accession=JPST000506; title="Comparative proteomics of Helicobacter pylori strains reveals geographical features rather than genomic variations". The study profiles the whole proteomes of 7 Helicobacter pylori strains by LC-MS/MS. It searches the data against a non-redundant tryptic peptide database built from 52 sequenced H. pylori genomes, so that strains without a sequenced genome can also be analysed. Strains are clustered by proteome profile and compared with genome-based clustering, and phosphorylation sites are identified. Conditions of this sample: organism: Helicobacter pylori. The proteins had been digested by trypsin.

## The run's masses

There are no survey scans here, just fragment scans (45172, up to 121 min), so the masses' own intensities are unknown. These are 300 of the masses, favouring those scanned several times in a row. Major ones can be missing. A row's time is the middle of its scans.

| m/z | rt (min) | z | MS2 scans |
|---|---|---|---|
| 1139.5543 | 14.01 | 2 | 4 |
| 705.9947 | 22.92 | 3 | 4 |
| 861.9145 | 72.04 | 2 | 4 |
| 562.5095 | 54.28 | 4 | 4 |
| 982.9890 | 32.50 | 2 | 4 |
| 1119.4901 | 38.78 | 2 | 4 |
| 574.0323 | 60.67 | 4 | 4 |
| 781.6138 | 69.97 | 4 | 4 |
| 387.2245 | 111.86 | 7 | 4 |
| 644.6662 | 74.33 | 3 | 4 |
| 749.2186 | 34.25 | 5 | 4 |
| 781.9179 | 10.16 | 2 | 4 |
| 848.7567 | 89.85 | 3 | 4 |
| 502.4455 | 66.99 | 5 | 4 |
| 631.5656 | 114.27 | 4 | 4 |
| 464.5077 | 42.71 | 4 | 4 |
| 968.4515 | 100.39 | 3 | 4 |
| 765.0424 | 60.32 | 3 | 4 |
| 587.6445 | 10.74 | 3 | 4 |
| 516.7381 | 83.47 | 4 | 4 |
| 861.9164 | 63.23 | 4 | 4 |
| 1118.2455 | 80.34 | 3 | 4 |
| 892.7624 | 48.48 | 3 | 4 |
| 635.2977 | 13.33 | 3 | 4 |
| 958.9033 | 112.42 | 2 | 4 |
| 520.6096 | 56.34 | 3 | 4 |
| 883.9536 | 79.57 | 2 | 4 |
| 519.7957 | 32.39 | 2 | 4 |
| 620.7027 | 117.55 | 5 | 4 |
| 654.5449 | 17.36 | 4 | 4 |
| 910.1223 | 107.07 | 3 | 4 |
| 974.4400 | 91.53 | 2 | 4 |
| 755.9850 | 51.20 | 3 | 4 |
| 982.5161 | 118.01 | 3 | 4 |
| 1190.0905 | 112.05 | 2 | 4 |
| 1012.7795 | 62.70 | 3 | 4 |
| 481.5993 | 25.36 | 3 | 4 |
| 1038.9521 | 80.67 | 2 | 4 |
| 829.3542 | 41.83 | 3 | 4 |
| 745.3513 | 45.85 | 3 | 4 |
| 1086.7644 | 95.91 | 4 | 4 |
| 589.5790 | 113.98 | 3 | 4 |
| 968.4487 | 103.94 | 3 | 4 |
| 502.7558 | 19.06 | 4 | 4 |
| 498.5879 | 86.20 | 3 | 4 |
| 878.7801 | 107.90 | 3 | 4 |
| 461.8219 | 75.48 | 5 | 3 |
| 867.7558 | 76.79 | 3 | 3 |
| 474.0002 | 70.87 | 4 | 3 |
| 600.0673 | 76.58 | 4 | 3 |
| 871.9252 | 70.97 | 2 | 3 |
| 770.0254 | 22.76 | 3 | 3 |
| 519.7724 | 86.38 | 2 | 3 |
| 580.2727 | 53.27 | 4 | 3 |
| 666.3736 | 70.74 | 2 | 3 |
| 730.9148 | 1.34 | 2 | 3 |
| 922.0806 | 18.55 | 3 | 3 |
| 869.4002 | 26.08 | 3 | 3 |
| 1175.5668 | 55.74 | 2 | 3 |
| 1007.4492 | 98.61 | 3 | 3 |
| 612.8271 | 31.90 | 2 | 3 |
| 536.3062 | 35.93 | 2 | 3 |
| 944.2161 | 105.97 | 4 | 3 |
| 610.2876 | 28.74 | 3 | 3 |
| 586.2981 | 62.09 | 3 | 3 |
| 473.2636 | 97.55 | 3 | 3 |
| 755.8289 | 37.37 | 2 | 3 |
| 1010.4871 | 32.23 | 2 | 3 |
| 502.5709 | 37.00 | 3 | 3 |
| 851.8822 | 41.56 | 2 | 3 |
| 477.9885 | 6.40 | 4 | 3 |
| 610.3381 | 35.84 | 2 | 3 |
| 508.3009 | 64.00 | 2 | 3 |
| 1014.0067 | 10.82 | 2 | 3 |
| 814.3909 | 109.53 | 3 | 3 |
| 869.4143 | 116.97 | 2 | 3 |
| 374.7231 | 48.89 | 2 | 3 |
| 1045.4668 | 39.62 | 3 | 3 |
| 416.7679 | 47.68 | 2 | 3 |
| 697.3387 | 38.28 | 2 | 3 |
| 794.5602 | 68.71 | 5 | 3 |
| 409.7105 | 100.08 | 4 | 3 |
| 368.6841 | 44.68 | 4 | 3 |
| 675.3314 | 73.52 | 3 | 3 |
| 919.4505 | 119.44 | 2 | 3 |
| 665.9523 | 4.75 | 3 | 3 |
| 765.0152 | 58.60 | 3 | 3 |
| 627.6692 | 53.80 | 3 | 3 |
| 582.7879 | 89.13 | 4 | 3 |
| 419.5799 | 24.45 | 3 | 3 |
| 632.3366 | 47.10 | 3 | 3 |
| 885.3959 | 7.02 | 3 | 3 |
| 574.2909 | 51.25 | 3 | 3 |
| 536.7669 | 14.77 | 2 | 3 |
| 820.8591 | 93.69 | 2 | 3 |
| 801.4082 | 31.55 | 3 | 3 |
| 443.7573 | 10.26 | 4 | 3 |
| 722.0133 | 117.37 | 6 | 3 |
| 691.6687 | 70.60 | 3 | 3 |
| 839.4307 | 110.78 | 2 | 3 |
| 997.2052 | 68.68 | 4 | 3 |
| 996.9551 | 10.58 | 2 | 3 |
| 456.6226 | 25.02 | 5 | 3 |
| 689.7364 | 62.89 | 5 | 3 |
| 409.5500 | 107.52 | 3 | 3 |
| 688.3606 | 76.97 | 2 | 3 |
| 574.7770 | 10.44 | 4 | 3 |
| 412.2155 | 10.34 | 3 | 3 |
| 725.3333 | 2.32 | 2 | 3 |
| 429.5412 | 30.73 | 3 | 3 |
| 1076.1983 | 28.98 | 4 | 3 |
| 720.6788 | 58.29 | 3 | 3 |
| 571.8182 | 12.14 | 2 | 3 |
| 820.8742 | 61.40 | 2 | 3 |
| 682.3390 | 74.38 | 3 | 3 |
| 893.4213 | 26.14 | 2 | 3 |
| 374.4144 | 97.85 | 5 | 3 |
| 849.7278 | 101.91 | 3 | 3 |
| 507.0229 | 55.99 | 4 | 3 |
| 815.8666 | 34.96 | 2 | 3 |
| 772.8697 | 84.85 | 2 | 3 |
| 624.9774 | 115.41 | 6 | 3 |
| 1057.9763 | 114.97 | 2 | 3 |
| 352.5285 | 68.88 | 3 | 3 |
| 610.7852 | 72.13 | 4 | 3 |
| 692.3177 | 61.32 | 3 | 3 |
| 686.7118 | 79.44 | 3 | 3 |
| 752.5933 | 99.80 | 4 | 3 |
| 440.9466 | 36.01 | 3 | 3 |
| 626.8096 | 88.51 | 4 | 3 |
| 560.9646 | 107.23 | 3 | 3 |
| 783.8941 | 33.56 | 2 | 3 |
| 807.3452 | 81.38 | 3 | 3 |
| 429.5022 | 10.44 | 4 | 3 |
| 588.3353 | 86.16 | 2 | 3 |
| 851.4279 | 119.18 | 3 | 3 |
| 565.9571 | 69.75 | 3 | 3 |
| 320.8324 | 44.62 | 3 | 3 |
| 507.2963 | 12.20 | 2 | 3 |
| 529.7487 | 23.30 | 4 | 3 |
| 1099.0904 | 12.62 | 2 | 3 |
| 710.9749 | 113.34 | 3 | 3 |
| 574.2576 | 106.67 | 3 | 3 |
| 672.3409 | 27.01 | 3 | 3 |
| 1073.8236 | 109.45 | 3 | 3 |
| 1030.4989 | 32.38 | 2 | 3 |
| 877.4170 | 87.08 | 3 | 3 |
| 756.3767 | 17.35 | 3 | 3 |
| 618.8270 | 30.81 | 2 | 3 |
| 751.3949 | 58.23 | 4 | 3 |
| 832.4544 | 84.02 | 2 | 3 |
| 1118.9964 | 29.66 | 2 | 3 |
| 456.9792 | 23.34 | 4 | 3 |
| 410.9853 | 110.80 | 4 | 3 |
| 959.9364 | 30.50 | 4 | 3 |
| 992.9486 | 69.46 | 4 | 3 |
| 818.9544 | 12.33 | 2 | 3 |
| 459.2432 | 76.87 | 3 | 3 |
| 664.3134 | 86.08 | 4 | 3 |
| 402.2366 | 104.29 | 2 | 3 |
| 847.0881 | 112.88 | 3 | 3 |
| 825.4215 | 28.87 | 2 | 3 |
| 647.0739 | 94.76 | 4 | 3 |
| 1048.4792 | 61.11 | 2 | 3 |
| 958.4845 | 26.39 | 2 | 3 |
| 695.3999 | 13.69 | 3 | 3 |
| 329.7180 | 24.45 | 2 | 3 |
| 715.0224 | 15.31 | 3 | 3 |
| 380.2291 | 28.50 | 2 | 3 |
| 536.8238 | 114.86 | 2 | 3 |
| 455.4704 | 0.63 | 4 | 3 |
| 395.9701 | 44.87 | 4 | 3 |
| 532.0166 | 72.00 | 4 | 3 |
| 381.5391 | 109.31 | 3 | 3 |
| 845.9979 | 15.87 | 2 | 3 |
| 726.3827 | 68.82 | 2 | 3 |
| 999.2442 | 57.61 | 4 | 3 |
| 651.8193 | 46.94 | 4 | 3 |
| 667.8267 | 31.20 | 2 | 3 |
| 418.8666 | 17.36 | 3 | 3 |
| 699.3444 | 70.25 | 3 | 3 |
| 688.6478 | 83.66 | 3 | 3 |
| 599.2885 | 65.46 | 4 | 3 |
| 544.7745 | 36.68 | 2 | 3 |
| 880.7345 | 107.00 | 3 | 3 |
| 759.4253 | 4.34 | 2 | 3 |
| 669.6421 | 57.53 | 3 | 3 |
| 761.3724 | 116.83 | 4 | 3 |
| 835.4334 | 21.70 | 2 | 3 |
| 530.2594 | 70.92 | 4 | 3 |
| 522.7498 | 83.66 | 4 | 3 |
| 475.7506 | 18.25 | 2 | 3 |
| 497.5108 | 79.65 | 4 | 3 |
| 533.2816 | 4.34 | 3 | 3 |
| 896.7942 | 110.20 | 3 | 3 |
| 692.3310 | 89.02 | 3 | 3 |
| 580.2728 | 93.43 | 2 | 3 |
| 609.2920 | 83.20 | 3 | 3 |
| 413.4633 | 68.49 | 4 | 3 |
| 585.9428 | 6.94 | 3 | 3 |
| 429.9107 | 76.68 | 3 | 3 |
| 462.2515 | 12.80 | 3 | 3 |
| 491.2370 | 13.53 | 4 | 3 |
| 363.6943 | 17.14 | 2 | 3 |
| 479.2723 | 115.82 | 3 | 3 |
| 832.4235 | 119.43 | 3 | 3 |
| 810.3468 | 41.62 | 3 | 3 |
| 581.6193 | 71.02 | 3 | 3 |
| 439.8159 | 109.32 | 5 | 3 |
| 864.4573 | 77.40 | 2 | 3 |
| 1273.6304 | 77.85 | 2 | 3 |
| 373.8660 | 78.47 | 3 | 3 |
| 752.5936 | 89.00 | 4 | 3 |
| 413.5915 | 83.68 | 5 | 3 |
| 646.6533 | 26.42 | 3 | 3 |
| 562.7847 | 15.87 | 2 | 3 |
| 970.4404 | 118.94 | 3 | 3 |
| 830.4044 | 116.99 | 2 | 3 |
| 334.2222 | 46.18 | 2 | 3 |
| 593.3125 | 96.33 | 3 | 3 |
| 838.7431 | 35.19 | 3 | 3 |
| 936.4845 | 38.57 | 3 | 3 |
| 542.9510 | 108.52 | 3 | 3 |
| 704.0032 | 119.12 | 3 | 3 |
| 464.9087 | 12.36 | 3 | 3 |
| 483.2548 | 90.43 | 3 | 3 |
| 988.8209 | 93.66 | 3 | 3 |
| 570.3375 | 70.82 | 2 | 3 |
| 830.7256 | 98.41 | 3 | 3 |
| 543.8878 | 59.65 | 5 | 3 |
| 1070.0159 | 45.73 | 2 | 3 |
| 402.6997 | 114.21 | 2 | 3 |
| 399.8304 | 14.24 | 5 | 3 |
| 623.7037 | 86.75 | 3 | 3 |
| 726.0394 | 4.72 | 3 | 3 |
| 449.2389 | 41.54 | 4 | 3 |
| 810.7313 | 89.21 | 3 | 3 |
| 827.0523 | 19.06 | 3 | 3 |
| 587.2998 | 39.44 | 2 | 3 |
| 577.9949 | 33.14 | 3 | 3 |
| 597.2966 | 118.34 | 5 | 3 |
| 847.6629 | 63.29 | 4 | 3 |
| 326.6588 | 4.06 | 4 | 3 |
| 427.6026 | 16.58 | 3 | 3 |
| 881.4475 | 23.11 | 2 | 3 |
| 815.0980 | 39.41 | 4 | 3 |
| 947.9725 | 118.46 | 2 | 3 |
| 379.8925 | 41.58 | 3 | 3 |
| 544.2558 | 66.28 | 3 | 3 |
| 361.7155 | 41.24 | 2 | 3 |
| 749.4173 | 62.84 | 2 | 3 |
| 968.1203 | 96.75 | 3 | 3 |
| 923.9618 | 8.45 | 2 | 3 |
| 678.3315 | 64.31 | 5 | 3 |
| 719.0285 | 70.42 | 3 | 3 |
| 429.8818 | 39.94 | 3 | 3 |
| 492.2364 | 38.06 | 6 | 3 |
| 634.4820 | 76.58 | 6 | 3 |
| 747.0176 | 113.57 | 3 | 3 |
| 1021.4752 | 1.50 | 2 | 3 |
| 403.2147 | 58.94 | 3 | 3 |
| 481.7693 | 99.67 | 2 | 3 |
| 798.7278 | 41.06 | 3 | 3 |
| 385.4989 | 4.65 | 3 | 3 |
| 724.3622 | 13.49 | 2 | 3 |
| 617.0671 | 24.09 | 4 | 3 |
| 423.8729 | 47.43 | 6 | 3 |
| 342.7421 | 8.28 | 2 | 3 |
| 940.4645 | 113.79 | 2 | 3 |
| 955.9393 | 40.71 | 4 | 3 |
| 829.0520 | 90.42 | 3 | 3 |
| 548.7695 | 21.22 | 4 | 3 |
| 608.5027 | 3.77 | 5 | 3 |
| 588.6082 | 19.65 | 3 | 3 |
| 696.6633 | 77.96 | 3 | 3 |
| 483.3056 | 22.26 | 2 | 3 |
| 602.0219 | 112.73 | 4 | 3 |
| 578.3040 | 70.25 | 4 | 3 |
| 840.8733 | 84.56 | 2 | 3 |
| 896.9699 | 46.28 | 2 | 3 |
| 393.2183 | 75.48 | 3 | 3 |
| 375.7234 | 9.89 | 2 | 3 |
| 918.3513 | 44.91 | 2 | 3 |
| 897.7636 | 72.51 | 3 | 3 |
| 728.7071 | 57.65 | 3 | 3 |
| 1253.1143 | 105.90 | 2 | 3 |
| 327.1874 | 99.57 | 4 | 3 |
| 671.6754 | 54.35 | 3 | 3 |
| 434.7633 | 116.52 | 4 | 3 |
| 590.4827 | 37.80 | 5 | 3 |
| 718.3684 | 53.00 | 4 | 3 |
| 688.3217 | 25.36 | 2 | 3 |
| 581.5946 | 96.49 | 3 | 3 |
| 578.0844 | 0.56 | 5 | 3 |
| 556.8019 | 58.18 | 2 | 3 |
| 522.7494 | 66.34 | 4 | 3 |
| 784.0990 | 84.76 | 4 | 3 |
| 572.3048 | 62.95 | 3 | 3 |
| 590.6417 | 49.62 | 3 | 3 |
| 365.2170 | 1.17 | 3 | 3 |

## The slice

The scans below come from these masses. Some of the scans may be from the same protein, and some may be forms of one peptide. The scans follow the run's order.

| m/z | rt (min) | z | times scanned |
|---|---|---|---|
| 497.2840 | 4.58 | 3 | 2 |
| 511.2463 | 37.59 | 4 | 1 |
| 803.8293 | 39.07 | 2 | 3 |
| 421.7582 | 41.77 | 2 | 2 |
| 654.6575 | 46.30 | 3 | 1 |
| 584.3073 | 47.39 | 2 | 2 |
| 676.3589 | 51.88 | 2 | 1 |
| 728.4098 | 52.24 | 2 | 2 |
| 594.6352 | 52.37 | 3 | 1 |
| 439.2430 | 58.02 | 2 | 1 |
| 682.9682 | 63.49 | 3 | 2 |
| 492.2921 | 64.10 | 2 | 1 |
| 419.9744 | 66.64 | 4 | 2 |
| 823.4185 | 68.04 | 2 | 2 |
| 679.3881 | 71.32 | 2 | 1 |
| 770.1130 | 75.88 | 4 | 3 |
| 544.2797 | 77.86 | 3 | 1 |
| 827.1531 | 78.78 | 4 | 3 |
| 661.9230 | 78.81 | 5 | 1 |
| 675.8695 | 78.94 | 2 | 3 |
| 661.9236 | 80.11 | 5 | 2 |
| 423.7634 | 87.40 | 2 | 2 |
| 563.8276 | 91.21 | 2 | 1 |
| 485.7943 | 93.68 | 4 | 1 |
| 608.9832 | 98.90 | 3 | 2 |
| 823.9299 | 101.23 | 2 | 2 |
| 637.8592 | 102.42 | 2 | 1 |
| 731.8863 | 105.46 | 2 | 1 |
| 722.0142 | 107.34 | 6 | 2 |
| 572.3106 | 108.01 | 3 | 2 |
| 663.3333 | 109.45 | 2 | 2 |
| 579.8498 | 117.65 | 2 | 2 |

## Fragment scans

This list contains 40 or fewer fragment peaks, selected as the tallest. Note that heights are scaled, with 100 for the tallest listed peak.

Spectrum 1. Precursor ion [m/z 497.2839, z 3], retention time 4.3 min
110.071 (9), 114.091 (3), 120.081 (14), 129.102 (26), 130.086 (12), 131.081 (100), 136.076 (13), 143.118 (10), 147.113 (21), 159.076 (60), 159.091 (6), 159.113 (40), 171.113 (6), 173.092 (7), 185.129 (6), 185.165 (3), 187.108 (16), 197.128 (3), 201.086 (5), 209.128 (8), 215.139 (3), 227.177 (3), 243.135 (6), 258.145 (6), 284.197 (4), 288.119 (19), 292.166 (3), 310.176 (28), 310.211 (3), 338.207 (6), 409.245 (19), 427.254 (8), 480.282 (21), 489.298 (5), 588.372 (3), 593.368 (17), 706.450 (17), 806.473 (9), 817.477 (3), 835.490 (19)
Interpreted peaks:
* 120.081 = Imm-F
* 129.102 = y1-H2O
* 130.086 = y1-NH3
* 147.113 = y1
* 173.092 = a2
* 201.086 = b2
Potential peptides:
1. EALNIFEKERIK (tentative)

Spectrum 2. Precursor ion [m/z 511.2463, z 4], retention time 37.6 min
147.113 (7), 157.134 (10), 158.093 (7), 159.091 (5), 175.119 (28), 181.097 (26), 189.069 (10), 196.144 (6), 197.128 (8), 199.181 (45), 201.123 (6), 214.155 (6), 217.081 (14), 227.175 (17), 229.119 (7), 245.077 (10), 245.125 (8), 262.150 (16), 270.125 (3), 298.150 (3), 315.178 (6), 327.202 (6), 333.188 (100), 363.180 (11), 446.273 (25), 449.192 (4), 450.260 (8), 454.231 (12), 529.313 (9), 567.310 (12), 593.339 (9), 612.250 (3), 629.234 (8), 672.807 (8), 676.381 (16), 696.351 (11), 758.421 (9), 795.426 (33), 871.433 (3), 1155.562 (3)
Interpreted peaks:
* 158.093 = y1-NH3
* 175.119 = y1
* 189.069 = b1
* 245.125 = y2-NH3
* 262.150 = y2
* 315.178 = y3-H2O
* 327.202 = internal PTK
* 333.188 = y3
* 446.273 = y4
* 593.339 = y5
* 871.433 = y7
* 1155.562 = y9
Potential peptides:
1. [Carbamidomethyl]-MGSPTKPMHFYDFLASR (tentative)
2. MGSPTKPM[Carbamidomethyl]HFYDFLASR (doubtful)

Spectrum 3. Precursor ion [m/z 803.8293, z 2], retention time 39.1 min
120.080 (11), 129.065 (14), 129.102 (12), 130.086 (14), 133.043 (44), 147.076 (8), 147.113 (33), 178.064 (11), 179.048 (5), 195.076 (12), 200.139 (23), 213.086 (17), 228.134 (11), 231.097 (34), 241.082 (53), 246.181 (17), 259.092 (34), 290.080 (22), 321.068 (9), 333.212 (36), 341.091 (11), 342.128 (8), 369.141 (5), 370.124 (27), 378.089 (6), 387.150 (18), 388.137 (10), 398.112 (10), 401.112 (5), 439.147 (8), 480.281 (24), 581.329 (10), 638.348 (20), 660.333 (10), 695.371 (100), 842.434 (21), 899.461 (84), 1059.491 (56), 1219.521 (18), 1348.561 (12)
Interpreted peaks:
* 120.080 = Imm-F
* 129.102 = y1-H2O
* 130.086 = y1-NH3
* 133.043 = Imm-C(cam)
* 147.113 = y1
* 231.097 = a2
* 241.082 = b2-H2O
* 246.181 = y2
* 259.092 = b2
* 290.080 = internal EC[Carbamidomethyl]
* 321.068 = internal C[Carbamidomethyl]C[Carbamidomethyl]
* 333.212 = y3
* 370.124 = b3-H2O
* 378.089 = internal C[Carbamidomethyl]C[Carbamidomethyl]G
* 388.137 = b3
* 480.281 = y4
* 581.329 = y5
* 638.348 = y6
* 695.371 = y7
* 842.434 = y8
* 899.461 = y9
* 1059.491 = y10
* 1219.521 = y11
* 1348.561 = y12
Potential peptides:
1. EEEC[Carbamidomethyl]C[Carbamidomethyl]GFGGTFSVK (confident)

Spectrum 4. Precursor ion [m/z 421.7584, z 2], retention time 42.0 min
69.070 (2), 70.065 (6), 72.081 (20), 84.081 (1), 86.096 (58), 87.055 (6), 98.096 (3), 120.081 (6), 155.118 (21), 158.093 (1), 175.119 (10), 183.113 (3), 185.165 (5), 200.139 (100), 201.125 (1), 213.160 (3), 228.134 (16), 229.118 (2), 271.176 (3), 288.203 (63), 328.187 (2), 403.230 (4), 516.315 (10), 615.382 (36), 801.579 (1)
Interpreted peaks:
* 72.081 = Imm-V
* 86.096 = Imm-L/I
* 87.055 = Imm-N
* 158.093 = y1-NH3
* 175.119 = y1
* 185.165 = internal VL-CO
* 200.139 = a2
* 201.125 = internal EV-CO
* 213.160 = internal VL
* 228.134 = b2
* 229.118 = internal EV
* 403.230 = y3
* 516.315 = y4
* 615.382 = y5
Potential peptides:
1. LNVLEVR (fairly confident)

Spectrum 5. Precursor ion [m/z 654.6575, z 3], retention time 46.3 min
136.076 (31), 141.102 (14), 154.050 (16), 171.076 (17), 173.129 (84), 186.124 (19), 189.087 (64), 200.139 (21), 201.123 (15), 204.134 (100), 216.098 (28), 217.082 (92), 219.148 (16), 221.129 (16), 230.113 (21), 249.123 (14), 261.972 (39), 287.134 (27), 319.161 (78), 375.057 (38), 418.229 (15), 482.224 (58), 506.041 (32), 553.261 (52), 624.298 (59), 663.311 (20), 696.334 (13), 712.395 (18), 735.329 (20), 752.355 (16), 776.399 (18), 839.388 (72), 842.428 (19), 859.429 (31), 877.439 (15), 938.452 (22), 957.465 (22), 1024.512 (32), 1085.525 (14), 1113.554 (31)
Interpreted peaks:
* 136.076 = Imm-Y
* 186.124 = y1-H2O
* 200.139 = b2
* 204.134 = y1
* 216.098 = internal SQ
* 221.129 = internal TF-CO
* 249.123 = internal TF
* 287.134 = internal SQA
* 319.161 = y2
* 482.224 = y3
* 553.261 = y4
* 624.298 = y5
* 663.311 = b6
* 735.329 = y6-NH3
* 752.355 = y6
* 776.399 = b7
* 839.388 = y7
* 859.429 = b8-H2O
* 877.439 = b8
* 938.452 = y8
* 1024.512 = b9
* 1085.525 = y9
Potential peptides:
1. AKYDANITFVSQAAYDK[Carbamidomethyl] (leaning)
2. AKYDANITFVSQAAYD[Carbamidomethyl]K (doubtful)

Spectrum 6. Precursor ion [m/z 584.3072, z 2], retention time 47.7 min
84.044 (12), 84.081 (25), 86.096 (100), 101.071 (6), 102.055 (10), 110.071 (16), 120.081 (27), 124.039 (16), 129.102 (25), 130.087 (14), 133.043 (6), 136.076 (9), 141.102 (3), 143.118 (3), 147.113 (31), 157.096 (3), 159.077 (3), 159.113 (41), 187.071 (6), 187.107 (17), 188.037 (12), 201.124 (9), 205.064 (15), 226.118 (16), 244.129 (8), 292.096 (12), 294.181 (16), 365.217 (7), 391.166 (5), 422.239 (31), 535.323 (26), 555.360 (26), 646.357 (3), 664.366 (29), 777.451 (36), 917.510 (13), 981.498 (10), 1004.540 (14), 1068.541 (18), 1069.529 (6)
Interpreted peaks:
* 84.044 = Imm-E-H2O
* 84.081 = Imm-K-NH3
* 86.096 = Imm-L/I
* 102.055 = Imm-E
* 120.081 = Imm-F
* 129.102 = y1-H2O
* 130.087 = y1-NH3
* 147.113 = y1
* 159.113 = a2
* 187.107 = b2
* 205.064 = internal GM[Oxidation]
* 226.118 = b3-H2O
* 244.129 = b3
* 292.096 = internal SGM[Oxidation]
* 294.181 = y2
* 365.217 = y3
* 391.166 = b4
* 422.239 = y4
* 535.323 = y5
* 646.357 = y6-H2O
* 664.366 = y6
* 777.451 = y7
* 917.510 = y9-CH4SO
* 981.498 = y9
* 1004.540 = y10-CH4SO
* 1068.541 = y10
* 1069.529 = y10 isotope
Potential peptides:
1. VSGM[Oxidation]LEIGAFK (confident)

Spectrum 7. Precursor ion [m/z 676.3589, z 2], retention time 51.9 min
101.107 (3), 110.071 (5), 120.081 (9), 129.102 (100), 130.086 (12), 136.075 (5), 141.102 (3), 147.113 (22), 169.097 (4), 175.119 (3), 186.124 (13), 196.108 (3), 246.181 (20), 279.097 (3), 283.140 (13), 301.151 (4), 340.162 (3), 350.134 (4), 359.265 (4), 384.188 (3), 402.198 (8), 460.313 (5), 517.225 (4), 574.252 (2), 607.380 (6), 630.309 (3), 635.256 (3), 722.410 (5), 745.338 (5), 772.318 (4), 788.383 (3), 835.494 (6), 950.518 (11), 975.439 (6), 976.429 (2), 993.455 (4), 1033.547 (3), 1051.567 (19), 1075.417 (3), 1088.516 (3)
Interpreted peaks:
* 101.107 = Imm-K
* 120.081 = Imm-F
* 129.102 = y1-H2O
* 130.086 = y1-NH3
* 147.113 = y1
* 186.124 = internal GK
* 246.181 = y2
* 283.140 = b3-H2O
* 301.151 = b3
* 359.265 = y3
* 384.188 = b4-H2O
* 402.198 = b4
* 460.313 = y4
* 517.225 = b5
* 607.380 = y5
* 630.309 = b6
* 722.410 = y6
* 745.338 = b7
* 835.494 = y7
* 950.518 = y8
* 975.439 = b9-H2O
* 976.429 = b9-NH3
* 993.455 = b9
* 1033.547 = y9-H2O
* 1051.567 = y9
* 1088.516 = b10-H2O
Potential peptides:
1. DGKTDLDFTIVK (confident)

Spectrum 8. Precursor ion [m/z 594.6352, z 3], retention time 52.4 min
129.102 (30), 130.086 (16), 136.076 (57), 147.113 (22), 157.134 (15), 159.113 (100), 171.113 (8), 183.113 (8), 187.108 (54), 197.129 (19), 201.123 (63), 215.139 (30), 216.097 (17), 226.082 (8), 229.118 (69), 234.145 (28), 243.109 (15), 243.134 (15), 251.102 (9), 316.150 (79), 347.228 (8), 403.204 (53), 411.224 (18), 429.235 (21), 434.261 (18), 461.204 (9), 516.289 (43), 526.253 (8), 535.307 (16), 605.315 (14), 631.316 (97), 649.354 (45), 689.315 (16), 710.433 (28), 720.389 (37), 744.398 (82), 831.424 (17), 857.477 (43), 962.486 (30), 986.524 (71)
Interpreted peaks:
* 129.102 = y1-H2O
* 130.086 = y1-NH3
* 136.076 = Imm-Y
* 147.113 = y1
* 201.123 = a2
* 215.139 = internal EL-CO
* 216.097 = internal NT
* 229.118 = b2
* 234.145 = y2
* 243.109 = internal NQ
* 243.134 = internal EL
* 251.102 = internal YS
* 347.228 = y3
* 434.261 = y4
* 535.307 = y5
* 649.354 = y6
* 689.315 = b6-H2O
* 720.389 = y7
* 831.424 = y8-NH3
* 962.486 = y9
Potential peptides:
1. VELDYSINQANTSLSK (tentative)
2. VEIDYSINQANTSLSK (tentative)

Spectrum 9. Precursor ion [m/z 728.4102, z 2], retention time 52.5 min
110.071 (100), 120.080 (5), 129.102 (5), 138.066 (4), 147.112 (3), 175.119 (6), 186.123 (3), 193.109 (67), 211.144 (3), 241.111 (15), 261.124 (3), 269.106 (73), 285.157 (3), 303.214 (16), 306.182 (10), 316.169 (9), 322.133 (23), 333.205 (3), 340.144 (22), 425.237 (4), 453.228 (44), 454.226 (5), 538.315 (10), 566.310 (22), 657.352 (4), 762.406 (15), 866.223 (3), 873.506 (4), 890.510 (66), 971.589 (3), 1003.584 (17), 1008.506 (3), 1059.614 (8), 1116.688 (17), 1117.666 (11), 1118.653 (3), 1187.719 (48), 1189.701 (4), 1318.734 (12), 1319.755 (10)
Interpreted peaks:
* 110.071 = Imm-H
* 129.102 = y1-H2O
* 147.112 = y1
* 211.144 = internal IP
* 241.111 = a2
* 261.124 = internal PY
* 269.106 = b2
* 303.214 = y2
* 316.169 = internal MAL
* 322.133 = b3-H2O
* 340.144 = b3
* 425.237 = a4
* 453.228 = b4
* 454.226 = b4 isotope
* 538.315 = a5
* 566.310 = b5
* 890.510 = y7
* 1003.584 = y8
* 1116.688 = y9
* 1187.719 = y10
* 1318.734 = y11
* 1319.755 = y11 isotope
Potential peptides:
1. HMALIPYIVDRK (confident)

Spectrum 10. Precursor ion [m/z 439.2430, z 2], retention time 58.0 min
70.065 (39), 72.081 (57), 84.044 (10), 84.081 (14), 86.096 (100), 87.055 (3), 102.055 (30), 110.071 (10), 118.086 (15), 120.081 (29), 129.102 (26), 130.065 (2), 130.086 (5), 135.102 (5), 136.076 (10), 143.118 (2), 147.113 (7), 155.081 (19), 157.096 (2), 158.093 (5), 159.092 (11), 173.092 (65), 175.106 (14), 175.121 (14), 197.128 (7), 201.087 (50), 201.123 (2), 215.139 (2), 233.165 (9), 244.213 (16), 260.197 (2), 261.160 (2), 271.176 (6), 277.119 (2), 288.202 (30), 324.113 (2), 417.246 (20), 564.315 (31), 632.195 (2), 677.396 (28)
Interpreted peaks:
* 84.044 = Imm-E-H2O
* 86.096 = Imm-L/I
* 102.055 = Imm-E
* 120.081 = Imm-F
* 158.093 = y1-NH3
* 173.092 = a2
* 175.121 = y1
* 201.087 = b2
* 233.165 = internal LF-CO
* 261.160 = internal LF
* 271.176 = y2-NH3
* 277.119 = internal FE
* 288.202 = y2
* 417.246 = y3
* 564.315 = y4
* 677.396 = y5
Potential peptides:
1. AELFELR (confident)

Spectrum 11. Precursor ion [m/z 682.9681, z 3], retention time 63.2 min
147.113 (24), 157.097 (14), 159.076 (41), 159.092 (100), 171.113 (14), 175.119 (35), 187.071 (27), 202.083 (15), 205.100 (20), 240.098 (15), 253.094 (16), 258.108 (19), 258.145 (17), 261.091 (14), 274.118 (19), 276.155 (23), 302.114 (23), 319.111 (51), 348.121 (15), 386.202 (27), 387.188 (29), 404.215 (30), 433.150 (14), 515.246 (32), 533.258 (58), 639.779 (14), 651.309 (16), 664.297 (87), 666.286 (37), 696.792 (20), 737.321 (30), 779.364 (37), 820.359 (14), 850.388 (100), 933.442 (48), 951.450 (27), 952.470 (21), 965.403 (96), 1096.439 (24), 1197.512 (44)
Interpreted peaks:
* 147.113 = y1
* 159.076 = internal GE-CO
* 159.092 = Imm-W
* 171.113 = b2
* 187.071 = internal GE
* 240.098 = internal EQ-H2O
* 253.094 = internal HD
* 258.108 = internal EQ
* 258.145 = y2-H2O
* 261.091 = internal ME
* 274.118 = internal DW-CO
* 276.155 = y2
* 302.114 = internal DW
* 348.121 = internal TMD
* 386.202 = y3-H2O
* 387.188 = y3-NH3
* 404.215 = y3
* 433.150 = internal MDW
* 515.246 = y4-H2O
* 533.258 = y4
* 651.309 = b6
* 664.297 = y5
* 779.364 = b8
* 933.442 = b10-H2O
* 951.450 = b10
* 952.470 = b10 isotope
* 965.403 = y7
* 1096.439 = y8
* 1197.512 = b12
Potential peptides:
1. IGEVHDGAATMDWMEQEK (confident)

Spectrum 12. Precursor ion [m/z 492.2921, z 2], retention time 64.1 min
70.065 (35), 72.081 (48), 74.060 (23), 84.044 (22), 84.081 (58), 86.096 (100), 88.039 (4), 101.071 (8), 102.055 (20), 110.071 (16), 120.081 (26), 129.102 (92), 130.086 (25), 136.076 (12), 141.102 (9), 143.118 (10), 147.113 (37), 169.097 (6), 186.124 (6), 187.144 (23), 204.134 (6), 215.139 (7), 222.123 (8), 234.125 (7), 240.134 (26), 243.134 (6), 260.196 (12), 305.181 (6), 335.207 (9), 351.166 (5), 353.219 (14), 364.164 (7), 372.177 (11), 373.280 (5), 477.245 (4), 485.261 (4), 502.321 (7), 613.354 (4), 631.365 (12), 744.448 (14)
Interpreted peaks:
* 84.044 = a1
* 84.081 = Imm-K-NH3
* 86.096 = Imm-L/I
* 101.071 = Imm-Q
* 102.055 = Imm-E
* 129.102 = y1-H2O
* 130.086 = y1-NH3
* 147.113 = y1
* 222.123 = b2-H2O
* 240.134 = b2
* 260.196 = y2
* 335.207 = b3-H2O
* 353.219 = b3
* 372.177 = internal LEE
* 373.280 = y3
* 485.261 = internal LEEL
* 502.321 = y4
* 613.354 = y5-H2O
* 631.365 = y5
* 744.448 = y6
Potential peptides:
1. [Gln->pyro-Glu]-QKLEELLK (confident)

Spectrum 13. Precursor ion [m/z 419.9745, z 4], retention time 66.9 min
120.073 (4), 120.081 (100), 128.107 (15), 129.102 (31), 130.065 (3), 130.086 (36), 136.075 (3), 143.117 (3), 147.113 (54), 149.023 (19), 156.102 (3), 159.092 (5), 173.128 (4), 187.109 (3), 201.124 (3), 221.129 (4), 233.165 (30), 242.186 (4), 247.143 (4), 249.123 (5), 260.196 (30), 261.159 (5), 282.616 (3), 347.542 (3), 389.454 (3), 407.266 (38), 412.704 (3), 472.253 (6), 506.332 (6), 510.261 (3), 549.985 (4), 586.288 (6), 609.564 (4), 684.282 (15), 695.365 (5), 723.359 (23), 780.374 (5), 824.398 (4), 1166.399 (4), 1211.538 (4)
Interpreted peaks:
* 120.081 = Imm-F
* 129.102 = y1-H2O
* 130.086 = y1-NH3
* 147.113 = y1
* 173.128 = a2
* 201.124 = b2
* 221.129 = internal TF-CO
* 233.165 = internal FL-CO
* 242.186 = y2-H2O
* 247.143 = internal VF
* 249.123 = internal TF
* 260.196 = y2
* 261.159 = internal FL
* 407.266 = y3
* 412.704 = b7²⁺
* 472.253 = b4
* 506.332 = y4
* 586.288 = b5
* 695.365 = a6
* 723.359 = b6
* 824.398 = b7
Potential peptides:
1. SLRDNHTFEAVFLK (confident)

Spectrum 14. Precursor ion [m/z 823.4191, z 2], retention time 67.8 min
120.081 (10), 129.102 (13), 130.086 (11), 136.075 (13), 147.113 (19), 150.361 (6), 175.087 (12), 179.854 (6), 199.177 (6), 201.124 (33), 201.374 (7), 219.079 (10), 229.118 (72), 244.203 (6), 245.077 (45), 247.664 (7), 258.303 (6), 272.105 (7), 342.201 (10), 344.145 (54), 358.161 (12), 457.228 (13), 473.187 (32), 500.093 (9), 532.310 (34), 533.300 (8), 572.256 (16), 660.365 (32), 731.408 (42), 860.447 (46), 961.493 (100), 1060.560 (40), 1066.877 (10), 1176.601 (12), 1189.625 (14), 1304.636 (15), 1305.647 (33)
Interpreted peaks:
* 129.102 = y1-H2O
* 130.086 = y1-NH3
* 147.113 = y1
* 201.124 = a2
* 229.118 = b2
* 245.077 = internal DE
* 342.201 = b3
* 344.145 = internal DID
* 358.161 = internal IDE
* 457.228 = b4
* 473.187 = internal DIDE
* 532.310 = y5
* 660.365 = y6
* 731.408 = y7
* 860.447 = y8
* 961.493 = y9
* 1060.560 = y10
* 1304.636 = y12
Potential peptides:
1. IDIDEVTEAQANSIK (confident)

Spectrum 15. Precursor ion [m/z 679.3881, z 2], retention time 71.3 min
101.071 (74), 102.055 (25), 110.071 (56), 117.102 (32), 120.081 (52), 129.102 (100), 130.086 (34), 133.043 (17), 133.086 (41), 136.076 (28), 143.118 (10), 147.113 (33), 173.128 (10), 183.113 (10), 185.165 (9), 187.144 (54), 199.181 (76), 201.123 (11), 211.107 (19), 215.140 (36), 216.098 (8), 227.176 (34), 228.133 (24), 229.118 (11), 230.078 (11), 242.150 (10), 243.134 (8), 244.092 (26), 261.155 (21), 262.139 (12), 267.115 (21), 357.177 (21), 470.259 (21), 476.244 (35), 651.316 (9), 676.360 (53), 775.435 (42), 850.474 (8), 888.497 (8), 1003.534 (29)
Interpreted peaks:
* 101.071 = Imm-Q
* 129.102 = y1-H2O
* 130.086 = y1-NH3
* 147.113 = y1
* 199.181 = a2
* 227.176 = b2
* 261.155 = y2
* 357.177 = internal LQD
* 470.259 = b4
* 476.244 = y4
* 676.360 = y6
* 775.435 = y7
* 1003.534 = y9
Potential peptides:
1. LLQDIVSISQNK (confident)

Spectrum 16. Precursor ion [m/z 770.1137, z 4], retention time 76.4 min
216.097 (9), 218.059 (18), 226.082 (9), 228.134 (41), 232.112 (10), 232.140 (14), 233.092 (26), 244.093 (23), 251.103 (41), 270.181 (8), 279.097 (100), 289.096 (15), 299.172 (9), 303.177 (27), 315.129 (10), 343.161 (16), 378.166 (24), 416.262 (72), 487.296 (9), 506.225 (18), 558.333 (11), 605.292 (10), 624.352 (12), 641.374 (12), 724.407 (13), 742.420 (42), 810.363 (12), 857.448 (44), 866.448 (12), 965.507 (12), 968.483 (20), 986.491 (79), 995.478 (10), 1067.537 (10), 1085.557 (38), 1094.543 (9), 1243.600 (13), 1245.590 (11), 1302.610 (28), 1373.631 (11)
Interpreted peaks:
* 232.140 = y2
* 251.103 = a2
* 279.097 = b2
* 289.096 = internal AGC[Carbamidomethyl]
* 299.172 = internal QVA
* 303.177 = y3
* 315.129 = internal NEA
* 343.161 = internal DVQ
* 378.166 = b3
* 416.262 = y4
* 487.296 = y5
* 506.225 = b4
* 558.333 = y6
* 605.292 = b5
* 1243.600 = b11
Potential peptides:
1. YDVQVAIHTDTLNEAGC[Carbamidomethyl]VEDTM[Carbamidomethyl]AAIAGR (doubtful)

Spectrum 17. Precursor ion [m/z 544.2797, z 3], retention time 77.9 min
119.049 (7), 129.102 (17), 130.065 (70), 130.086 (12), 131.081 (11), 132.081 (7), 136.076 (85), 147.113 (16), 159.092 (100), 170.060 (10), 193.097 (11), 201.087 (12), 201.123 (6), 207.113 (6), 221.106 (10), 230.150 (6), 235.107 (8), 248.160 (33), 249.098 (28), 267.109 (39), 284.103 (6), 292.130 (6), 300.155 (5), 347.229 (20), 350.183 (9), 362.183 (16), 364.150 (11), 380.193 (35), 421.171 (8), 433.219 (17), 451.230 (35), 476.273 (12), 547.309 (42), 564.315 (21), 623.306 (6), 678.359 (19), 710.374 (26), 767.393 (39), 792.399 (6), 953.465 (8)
Interpreted peaks:
* 129.102 = y1-H2O
* 130.086 = y1-NH3
* 136.076 = Imm-Y
* 147.113 = y1
* 159.092 = Imm-W
* 201.087 = internal AE
* 201.123 = internal VT
* 207.113 = internal YA-CO
* 230.150 = y2-H2O
* 235.107 = internal YA
* 248.160 = y2
* 249.098 = b2-H2O
* 267.109 = b2
* 292.130 = internal GYA
* 300.155 = internal AEV
* 347.229 = y3
* 362.183 = b3-H2O
* 364.150 = internal YAE
* 380.193 = b3
* 421.171 = internal GYAE
* 433.219 = b4-H2O
* 451.230 = b4
* 476.273 = y4
* 547.309 = y5
* 564.315 = b5
* 678.359 = b6
* 710.374 = y6
* 767.393 = y7
* 953.465 = y8
Potential peptides:
1. EHIAINWGYAEVTK (confident)

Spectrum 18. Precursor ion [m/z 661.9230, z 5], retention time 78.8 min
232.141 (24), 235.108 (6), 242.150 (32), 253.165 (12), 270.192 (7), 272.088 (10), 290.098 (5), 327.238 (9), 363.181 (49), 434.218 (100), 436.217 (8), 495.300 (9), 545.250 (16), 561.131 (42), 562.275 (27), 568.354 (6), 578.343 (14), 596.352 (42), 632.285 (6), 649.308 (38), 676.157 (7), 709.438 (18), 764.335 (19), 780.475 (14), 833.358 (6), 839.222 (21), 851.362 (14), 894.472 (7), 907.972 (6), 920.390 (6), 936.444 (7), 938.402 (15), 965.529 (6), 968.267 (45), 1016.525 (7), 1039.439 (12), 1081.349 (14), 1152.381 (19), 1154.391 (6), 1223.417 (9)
Interpreted peaks: no assignments
Potential peptides: unknown

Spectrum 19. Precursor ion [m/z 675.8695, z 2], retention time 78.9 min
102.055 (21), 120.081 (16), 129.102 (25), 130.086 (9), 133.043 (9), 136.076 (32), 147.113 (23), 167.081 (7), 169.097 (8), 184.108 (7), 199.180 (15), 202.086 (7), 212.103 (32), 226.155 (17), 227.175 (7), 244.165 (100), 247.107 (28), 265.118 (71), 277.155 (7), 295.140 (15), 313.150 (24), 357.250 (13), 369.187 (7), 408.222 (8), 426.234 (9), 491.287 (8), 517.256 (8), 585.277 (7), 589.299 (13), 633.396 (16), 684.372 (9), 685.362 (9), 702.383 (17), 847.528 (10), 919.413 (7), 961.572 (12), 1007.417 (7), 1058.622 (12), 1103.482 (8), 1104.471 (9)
Interpreted peaks:
* 102.055 = a1
* 129.102 = y1-H2O
* 130.086 = y1-NH3
* 136.076 = Imm-Y
* 147.113 = y1
* 184.108 = internal PN-CO
* 199.180 = internal II-CO
* 212.103 = internal PN
* 226.155 = y2-H2O
* 227.175 = internal II
* 244.165 = y2
* 265.118 = a2
* 277.155 = internal IY
* 295.140 = internal PNT-H2O
* 313.150 = internal PNT
* 357.250 = y3
* 426.234 = internal PNTI
* 491.287 = internal TIYI
* 589.299 = internal PNTIY
* 633.396 = y5
* 702.383 = internal PNTIYI
* 847.528 = y7
* 961.572 = y8
* 1058.622 = y9
Potential peptides:
1. EYPNTIYIIPK (confident)

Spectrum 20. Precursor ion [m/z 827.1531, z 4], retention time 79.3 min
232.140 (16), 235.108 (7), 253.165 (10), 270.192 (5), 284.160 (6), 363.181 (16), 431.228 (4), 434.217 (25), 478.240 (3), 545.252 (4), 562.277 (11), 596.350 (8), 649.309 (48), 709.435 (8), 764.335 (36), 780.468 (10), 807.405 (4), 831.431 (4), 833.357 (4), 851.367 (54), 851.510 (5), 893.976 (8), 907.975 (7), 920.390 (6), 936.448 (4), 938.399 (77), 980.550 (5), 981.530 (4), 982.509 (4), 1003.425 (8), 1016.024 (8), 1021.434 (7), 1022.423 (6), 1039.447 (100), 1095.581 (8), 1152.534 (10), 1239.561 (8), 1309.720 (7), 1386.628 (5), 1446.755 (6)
Interpreted peaks: no assignments
Potential peptides: unassigned

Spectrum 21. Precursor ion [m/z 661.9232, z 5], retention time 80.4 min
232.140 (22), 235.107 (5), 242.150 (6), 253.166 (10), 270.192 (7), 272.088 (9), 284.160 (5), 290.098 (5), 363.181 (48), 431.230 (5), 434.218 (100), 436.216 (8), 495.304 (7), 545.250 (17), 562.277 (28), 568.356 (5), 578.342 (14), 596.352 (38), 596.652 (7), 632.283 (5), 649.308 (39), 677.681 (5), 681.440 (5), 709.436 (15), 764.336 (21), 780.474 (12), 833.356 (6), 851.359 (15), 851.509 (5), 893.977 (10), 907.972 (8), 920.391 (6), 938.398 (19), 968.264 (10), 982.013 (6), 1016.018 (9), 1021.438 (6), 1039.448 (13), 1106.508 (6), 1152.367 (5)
Interpreted peaks: no assignments
Potential peptides: no reliable match

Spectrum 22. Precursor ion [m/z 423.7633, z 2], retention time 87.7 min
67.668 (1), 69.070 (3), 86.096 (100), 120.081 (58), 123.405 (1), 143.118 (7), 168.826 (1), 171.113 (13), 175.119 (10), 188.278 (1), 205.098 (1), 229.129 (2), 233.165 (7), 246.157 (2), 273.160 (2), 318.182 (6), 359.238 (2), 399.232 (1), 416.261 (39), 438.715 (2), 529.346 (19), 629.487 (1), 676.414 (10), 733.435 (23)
Interpreted peaks:
* 86.096 = Imm-L/I
* 120.081 = Imm-F
* 143.118 = a2
* 171.113 = b2
* 175.119 = y1
* 205.098 = internal GF
* 229.129 = y2-NH3
* 246.157 = y2
* 318.182 = b3
* 359.238 = y3
* 399.232 = y4-NH3
* 416.261 = y4
* 529.346 = y5
* 676.414 = y6
* 733.435 = y7
Potential peptides:
1. IGFLGLAR (confident)

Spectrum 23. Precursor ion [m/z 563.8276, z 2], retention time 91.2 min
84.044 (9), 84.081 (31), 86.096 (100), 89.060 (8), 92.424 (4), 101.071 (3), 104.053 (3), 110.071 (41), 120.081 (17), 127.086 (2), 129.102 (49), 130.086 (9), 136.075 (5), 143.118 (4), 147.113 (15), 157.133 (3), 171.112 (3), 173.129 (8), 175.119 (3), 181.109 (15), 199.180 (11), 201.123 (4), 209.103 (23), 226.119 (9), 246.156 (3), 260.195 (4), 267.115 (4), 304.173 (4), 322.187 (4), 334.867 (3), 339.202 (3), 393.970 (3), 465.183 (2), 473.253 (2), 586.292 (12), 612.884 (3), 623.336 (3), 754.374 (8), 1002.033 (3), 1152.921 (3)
Interpreted peaks:
* 84.081 = Imm-K-NH3
* 86.096 = Imm-L/I
* 104.053 = Imm-M
* 110.071 = Imm-H
* 129.102 = y1-H2O
* 130.086 = y1-NH3
* 147.113 = y1
* 181.109 = a2
* 209.103 = b2
* 260.195 = y2
* 304.173 = b3-H2O
* 322.187 = b3
* 623.336 = b6
* 754.374 = b7
Potential peptides:
1. HAILMGMLLK (confident)

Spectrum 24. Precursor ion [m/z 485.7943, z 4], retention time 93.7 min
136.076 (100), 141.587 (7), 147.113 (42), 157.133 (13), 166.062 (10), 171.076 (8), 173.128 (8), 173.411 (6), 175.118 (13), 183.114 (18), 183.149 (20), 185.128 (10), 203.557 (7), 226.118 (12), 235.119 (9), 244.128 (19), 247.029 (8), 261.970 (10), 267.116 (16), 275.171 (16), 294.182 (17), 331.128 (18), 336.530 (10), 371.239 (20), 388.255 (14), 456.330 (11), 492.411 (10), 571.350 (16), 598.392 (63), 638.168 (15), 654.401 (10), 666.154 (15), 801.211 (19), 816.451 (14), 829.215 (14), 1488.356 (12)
Interpreted peaks:
* 147.113 = y1
* 226.118 = internal SGV-H2O
* 244.128 = internal SGV
* 275.171 = y3
* 371.239 = b3
* 388.255 = y4
* 571.350 = b5
* 598.392 = y6
* 816.451 = b8
Potential peptides:
1. RITISTSGVADKIPILAGK (fairly confident)

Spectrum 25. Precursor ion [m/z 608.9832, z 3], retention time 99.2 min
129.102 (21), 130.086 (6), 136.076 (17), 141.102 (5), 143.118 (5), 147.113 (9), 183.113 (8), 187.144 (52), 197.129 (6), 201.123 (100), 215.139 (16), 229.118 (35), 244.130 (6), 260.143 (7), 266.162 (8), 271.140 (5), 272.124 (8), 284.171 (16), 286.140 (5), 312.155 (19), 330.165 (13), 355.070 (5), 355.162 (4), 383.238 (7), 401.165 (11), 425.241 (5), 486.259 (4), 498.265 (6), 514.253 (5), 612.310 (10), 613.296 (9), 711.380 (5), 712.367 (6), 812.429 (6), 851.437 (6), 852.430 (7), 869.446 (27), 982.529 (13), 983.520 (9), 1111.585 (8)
Interpreted peaks:
* 129.102 = y1-H2O
* 130.086 = y1-NH3
* 147.113 = y1
* 187.144 = internal LT-CO
* 197.129 = internal LT-H2O
* 201.123 = a2
* 215.139 = internal LT
* 229.118 = b2
* 266.162 = y2-H2O
* 272.124 = internal N[Deamidated]GV
* 284.171 = y2
* 286.140 = internal IN[Deamidated]G
* 312.155 = b3-H2O
* 330.165 = b3
* 383.238 = y3
* 401.165 = internal N[Deamidated]GVE
* 425.241 = b4-H2O
* 498.265 = y4
* 612.310 = y5
* 711.380 = y6
* 812.429 = y7
* 851.437 = y8-H2O
* 852.430 = y8-NH3
* 869.446 = y8
* 982.529 = y9
* 983.520 = y9 isotope
* 1111.585 = y10
Potential peptides:
1. DLTIN[Deamidated]GVEIGTVNDVHK (confident)

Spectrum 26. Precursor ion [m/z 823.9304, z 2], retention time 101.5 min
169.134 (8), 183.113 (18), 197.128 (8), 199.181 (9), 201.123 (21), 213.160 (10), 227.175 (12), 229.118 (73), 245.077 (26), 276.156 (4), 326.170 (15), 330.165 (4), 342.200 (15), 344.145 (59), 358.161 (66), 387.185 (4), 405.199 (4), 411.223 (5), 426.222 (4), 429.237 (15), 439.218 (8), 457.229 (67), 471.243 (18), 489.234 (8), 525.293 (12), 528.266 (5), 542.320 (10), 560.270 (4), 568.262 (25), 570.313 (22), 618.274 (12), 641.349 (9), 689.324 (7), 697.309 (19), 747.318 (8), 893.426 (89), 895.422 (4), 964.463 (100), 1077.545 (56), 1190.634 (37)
Interpreted peaks:
* 169.134 = internal PV-CO
* 197.128 = internal PV
* 199.181 = internal LI-CO
* 201.123 = a2
* 213.160 = internal VL
* 227.175 = internal LI
* 229.118 = b2
* 245.077 = internal DE
* 276.156 = y2
* 326.170 = internal PVE
* 330.165 = a3
* 342.200 = internal EVL
* 344.145 = internal DEV
* 358.161 = b3
* 387.185 = y3-H2O
* 405.199 = y3
* 429.237 = a4
* 439.218 = b4-H2O
* 457.229 = b4
* 489.234 = internal PVEY
* 542.320 = a5
* 568.262 = y4
* 570.313 = b5
* 618.274 = internal PVEYE
* 697.309 = y5
* 747.318 = internal PVEYEE
* 893.426 = y7
* 964.463 = y8
* 1077.545 = y9
* 1190.634 = y10
Potential peptides:
1. IDEVLIAPVEYEEK (confident)

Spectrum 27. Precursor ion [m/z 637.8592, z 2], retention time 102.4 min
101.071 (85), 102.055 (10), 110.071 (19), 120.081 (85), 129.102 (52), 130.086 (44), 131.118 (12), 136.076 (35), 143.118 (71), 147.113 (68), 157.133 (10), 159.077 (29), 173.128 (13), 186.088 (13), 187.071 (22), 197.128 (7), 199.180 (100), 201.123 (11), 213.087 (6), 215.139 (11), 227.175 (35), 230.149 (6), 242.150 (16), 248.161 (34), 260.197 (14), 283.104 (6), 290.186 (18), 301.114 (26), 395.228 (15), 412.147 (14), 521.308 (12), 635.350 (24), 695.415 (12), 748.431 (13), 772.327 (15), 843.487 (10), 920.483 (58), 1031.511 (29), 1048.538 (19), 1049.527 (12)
Interpreted peaks:
* 101.071 = Imm-Q
* 120.081 = Imm-F
* 129.102 = y1-H2O
* 130.086 = y1-NH3
* 147.113 = y1
* 186.088 = internal QG
* 199.180 = a2
* 227.175 = b2
* 242.150 = internal LQ
* 260.197 = y2
* 301.114 = internal QGD
* 395.228 = b4-NH3
* 521.308 = y4
* 635.350 = y5
* 748.431 = y6
* 920.483 = y8
* 1031.511 = y9-NH3
* 1048.538 = y9
* 1049.527 = y9 isotope
Potential peptides:
1. LLQGDLNNFIK (confident)

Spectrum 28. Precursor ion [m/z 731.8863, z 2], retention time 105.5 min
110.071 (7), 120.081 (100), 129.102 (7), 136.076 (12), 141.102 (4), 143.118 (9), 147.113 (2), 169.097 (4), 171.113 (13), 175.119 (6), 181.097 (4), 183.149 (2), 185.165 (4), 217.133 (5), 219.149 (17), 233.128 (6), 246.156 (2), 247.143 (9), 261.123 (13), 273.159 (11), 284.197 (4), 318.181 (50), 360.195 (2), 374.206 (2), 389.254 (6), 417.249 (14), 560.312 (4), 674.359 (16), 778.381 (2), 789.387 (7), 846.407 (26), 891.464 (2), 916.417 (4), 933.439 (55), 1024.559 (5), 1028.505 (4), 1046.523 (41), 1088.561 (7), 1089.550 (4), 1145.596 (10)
Interpreted peaks:
* 120.081 = Imm-F
* 143.118 = a2
* 171.113 = b2
* 175.119 = y1
* 219.149 = internal FV-CO
* 246.156 = y2
* 247.143 = internal FV
* 318.181 = b3
* 360.195 = y3
* 389.254 = a4
* 417.249 = b4
* 560.312 = y5
* 674.359 = y6
* 846.407 = y8
* 916.417 = y9-NH3
* 933.439 = y9
* 1028.505 = y10-H2O
* 1046.523 = y10
* 1145.596 = y11
Potential peptides:
1. GLFVLSGDNSLNAR (confident)

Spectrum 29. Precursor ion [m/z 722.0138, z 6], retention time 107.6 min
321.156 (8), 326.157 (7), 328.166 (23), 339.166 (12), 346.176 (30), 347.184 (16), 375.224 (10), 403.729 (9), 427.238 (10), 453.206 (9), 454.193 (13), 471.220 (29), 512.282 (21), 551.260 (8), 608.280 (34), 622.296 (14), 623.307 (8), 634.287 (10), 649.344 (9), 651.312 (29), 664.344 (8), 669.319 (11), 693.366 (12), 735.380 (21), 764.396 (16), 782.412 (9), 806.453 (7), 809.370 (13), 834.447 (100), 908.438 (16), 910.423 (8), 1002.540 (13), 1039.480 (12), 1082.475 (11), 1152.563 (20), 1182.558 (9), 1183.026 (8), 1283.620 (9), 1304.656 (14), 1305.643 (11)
Interpreted peaks: no assignments
Potential peptides: unidentified

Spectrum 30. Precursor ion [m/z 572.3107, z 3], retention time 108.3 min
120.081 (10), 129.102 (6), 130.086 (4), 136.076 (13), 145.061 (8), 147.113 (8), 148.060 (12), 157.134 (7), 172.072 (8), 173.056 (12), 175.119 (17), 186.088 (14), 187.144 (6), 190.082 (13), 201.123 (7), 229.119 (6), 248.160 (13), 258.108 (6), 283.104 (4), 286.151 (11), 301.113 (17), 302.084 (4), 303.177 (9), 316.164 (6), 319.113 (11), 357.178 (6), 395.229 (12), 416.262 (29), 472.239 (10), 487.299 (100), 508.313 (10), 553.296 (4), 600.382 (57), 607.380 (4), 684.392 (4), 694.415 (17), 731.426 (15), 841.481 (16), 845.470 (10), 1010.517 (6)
Interpreted peaks:
* 175.119 = y1
* 186.088 = internal AN
* 187.144 = a2
* 201.123 = internal EV-CO
* 229.119 = internal EV
* 258.108 = internal QE
* 286.151 = y2-NH3
* 301.113 = internal DAN
* 303.177 = y2
* 316.164 = internal MLA
* 357.178 = internal QEV
* 416.262 = y3
* 472.239 = b4
* 487.299 = y4
* 553.296 = b5-H2O
* 600.382 = y5
* 684.392 = b6
* 731.426 = y6
* 845.470 = y7
Potential peptides:
1. LTQEVIDANMLAIQR (confident)

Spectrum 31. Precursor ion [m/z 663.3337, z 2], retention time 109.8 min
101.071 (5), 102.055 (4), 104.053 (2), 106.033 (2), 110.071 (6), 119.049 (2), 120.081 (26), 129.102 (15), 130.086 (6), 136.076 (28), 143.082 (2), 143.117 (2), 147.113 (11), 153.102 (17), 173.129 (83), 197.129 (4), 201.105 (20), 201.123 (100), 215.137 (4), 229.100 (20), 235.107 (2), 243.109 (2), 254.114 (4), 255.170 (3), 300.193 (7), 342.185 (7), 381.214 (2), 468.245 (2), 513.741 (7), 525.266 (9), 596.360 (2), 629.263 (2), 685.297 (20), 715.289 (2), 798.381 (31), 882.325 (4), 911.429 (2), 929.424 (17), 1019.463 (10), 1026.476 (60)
Interpreted peaks:
* 104.053 = Imm-M
* 120.081 = Imm-F
* 129.102 = y1-H2O
* 130.086 = y1-NH3
* 147.113 = y1
* 173.129 = a2
* 197.129 = internal VP
* 201.105 = internal PM-CO
* 201.123 = b2
* 229.100 = internal PM
* 235.107 = internal SF
* 300.193 = b3
* 342.185 = internal PML
* 381.214 = y3
* 468.245 = y4
* 513.741 = y9²⁺
* 525.266 = y5
* 685.297 = y6
* 798.381 = y7
* 929.424 = y8
* 1026.476 = y9
Potential peptides:
1. SLVPMLC[Carbamidomethyl]GSSFK (confident)

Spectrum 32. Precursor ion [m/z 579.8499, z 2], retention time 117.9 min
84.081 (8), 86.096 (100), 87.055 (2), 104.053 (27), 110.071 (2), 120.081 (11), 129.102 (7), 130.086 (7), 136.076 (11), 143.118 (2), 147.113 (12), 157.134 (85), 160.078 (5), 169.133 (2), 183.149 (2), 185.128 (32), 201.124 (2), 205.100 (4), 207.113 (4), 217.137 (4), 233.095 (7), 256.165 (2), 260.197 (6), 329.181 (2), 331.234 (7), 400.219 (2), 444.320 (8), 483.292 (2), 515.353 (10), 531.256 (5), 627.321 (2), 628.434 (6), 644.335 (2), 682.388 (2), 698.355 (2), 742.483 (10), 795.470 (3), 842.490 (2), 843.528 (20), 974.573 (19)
Interpreted peaks:
* 84.081 = Imm-K-NH3
* 86.096 = Imm-L/I
* 87.055 = Imm-N
* 104.053 = Imm-M
* 129.102 = y1-H2O
* 130.086 = y1-NH3
* 147.113 = y1
* 157.134 = a2
* 185.128 = b2
* 205.100 = internal MT-CO
* 233.095 = internal MT
* 256.165 = internal ALA
* 260.197 = y2
* 329.181 = internal TNL
* 331.234 = y3
* 400.219 = internal TNLA
* 444.320 = y4
* 515.353 = y5
* 531.256 = b5
* 627.321 = b6-NH3
* 628.434 = y6
* 644.335 = b6
* 698.355 = b7-NH3
* 742.483 = y7
* 843.528 = y8
* 974.573 = y9
Potential peptides:
1. AIMTNLALALK (confident)

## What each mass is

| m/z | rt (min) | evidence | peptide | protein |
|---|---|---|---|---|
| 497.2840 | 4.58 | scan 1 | EALNIFEKERIK (uncertain) | hemA, if the peptide is right |
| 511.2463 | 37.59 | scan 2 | [Carbamidomethyl]-MGSPTKPMHFYDFLASR (uncertain) | (Fe-S)-binding protein (A0A0J8H7M9), if the peptide is right |
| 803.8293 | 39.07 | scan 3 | EEEC[Carbamidomethyl]C[Carbamidomethyl]GFGGTFSVK | (Fe-S)-binding protein (A0A0J8H7M9) |
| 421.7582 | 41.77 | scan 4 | LNVLEVR | a variant or close relative of aroB |
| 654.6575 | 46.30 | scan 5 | AKYDANITFVSQAAYDK[Carbamidomethyl] (uncertain) | ureB, if the peptide is right |
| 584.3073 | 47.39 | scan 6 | VSGM[Oxidation]LEIGAFK | a variant or close relative of porC |
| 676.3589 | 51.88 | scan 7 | DGKTDLDFTIVK | lysC |
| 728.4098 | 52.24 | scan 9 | HMALIPYIVDRK | rpsR |
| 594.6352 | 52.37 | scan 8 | VELDYSINQANTSLSK (I or L uncertain) | Sialidase (A0A7K1P0K0) |
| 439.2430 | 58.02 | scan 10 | AELFELR | rpmC |
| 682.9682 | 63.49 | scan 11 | IGEVHDGAATMDWMEQEK | fusA |
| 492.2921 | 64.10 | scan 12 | [Gln->pyro-Glu]-QKLEELLK | a variant or close relative of Metalloendopeptidase like protein (A0A377IRH3) |
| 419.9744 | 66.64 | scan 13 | SLRDNHTFEAVFLK | a variant or close relative of rlmN |
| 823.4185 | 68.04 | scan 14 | IDIDEVTEAQANSIK | Uncharacterized protein (A0AAE7P7T9) |
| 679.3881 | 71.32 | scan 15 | LLQDIVSISQNK | DUF262 domain-containing protein (A0A7K1P1V9) |
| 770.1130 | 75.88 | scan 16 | YDVQVAIHTDTLNEAGC[Carbamidomethyl]VEDTM[Carbamidomethyl]AAIAGR (only a guess) | ureB, if the peptide is right |
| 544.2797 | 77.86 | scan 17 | EHIAINWGYAEVTK | a variant or close relative of atpC |
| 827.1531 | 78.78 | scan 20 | unknown | - |
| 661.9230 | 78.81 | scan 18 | unknown | - |
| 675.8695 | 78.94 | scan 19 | EYPNTIYIIPK | Sialidase (A0A7K1P0K0) |
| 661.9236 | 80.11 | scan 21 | unknown | - |
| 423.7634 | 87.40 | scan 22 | IGFLGLAR | bipA |
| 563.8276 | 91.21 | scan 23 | HAILMGMLLK | Aminotransferase class V-fold PLP-dependent enzyme (A0ABD7CCP7) |
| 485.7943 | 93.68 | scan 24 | RITISTSGVADKIPILAGK | rlmN |
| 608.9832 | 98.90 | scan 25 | DLTIN[Deamidated]GVEIGTVNDVHK | a variant or close relative of flaB |
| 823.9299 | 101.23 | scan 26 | IDEVLIAPVEYEEK | gltX1 |
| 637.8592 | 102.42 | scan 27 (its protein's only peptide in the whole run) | LLQGDLNNFIK | Putative transposase OrfA (A0A060D0F0) (rests on one peptide) |
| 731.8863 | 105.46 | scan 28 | GLFVLSGDNSLNAR | aroA |
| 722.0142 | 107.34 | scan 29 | unknown | - |
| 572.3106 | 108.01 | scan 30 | LTQEVIDANMLAIQR | porC |
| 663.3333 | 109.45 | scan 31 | SLVPMLC[Carbamidomethyl]GSSFK | fusA |
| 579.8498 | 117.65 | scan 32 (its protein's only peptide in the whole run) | AIMTNLALALK | HP_1445 (or a close relative) (rests on one peptide) |

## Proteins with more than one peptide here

- Scans 6 and 30: 2 peptides of Pyruvate ferredoxin oxidoreductase (porC, A0AB36S2Q1) or of its close relatives.
- Scans 8 and 19: 2 peptides of Sialidase (F7218_04965, A0A7K1P0K0). These scans cover residues 130-145 and 228-238 of its 321 residues.
- Scans 11 and 31: 2 peptides of Elongation factor G (fusA, P56002). These scans cover residues 40-57 and 253-264 of its 692 residues.
- Scans 13 and 24: 2 peptides of Probable dual-specificity RNA methyltransferase RlmN (rlmN, A0AAE7DUU8) or of its close relatives.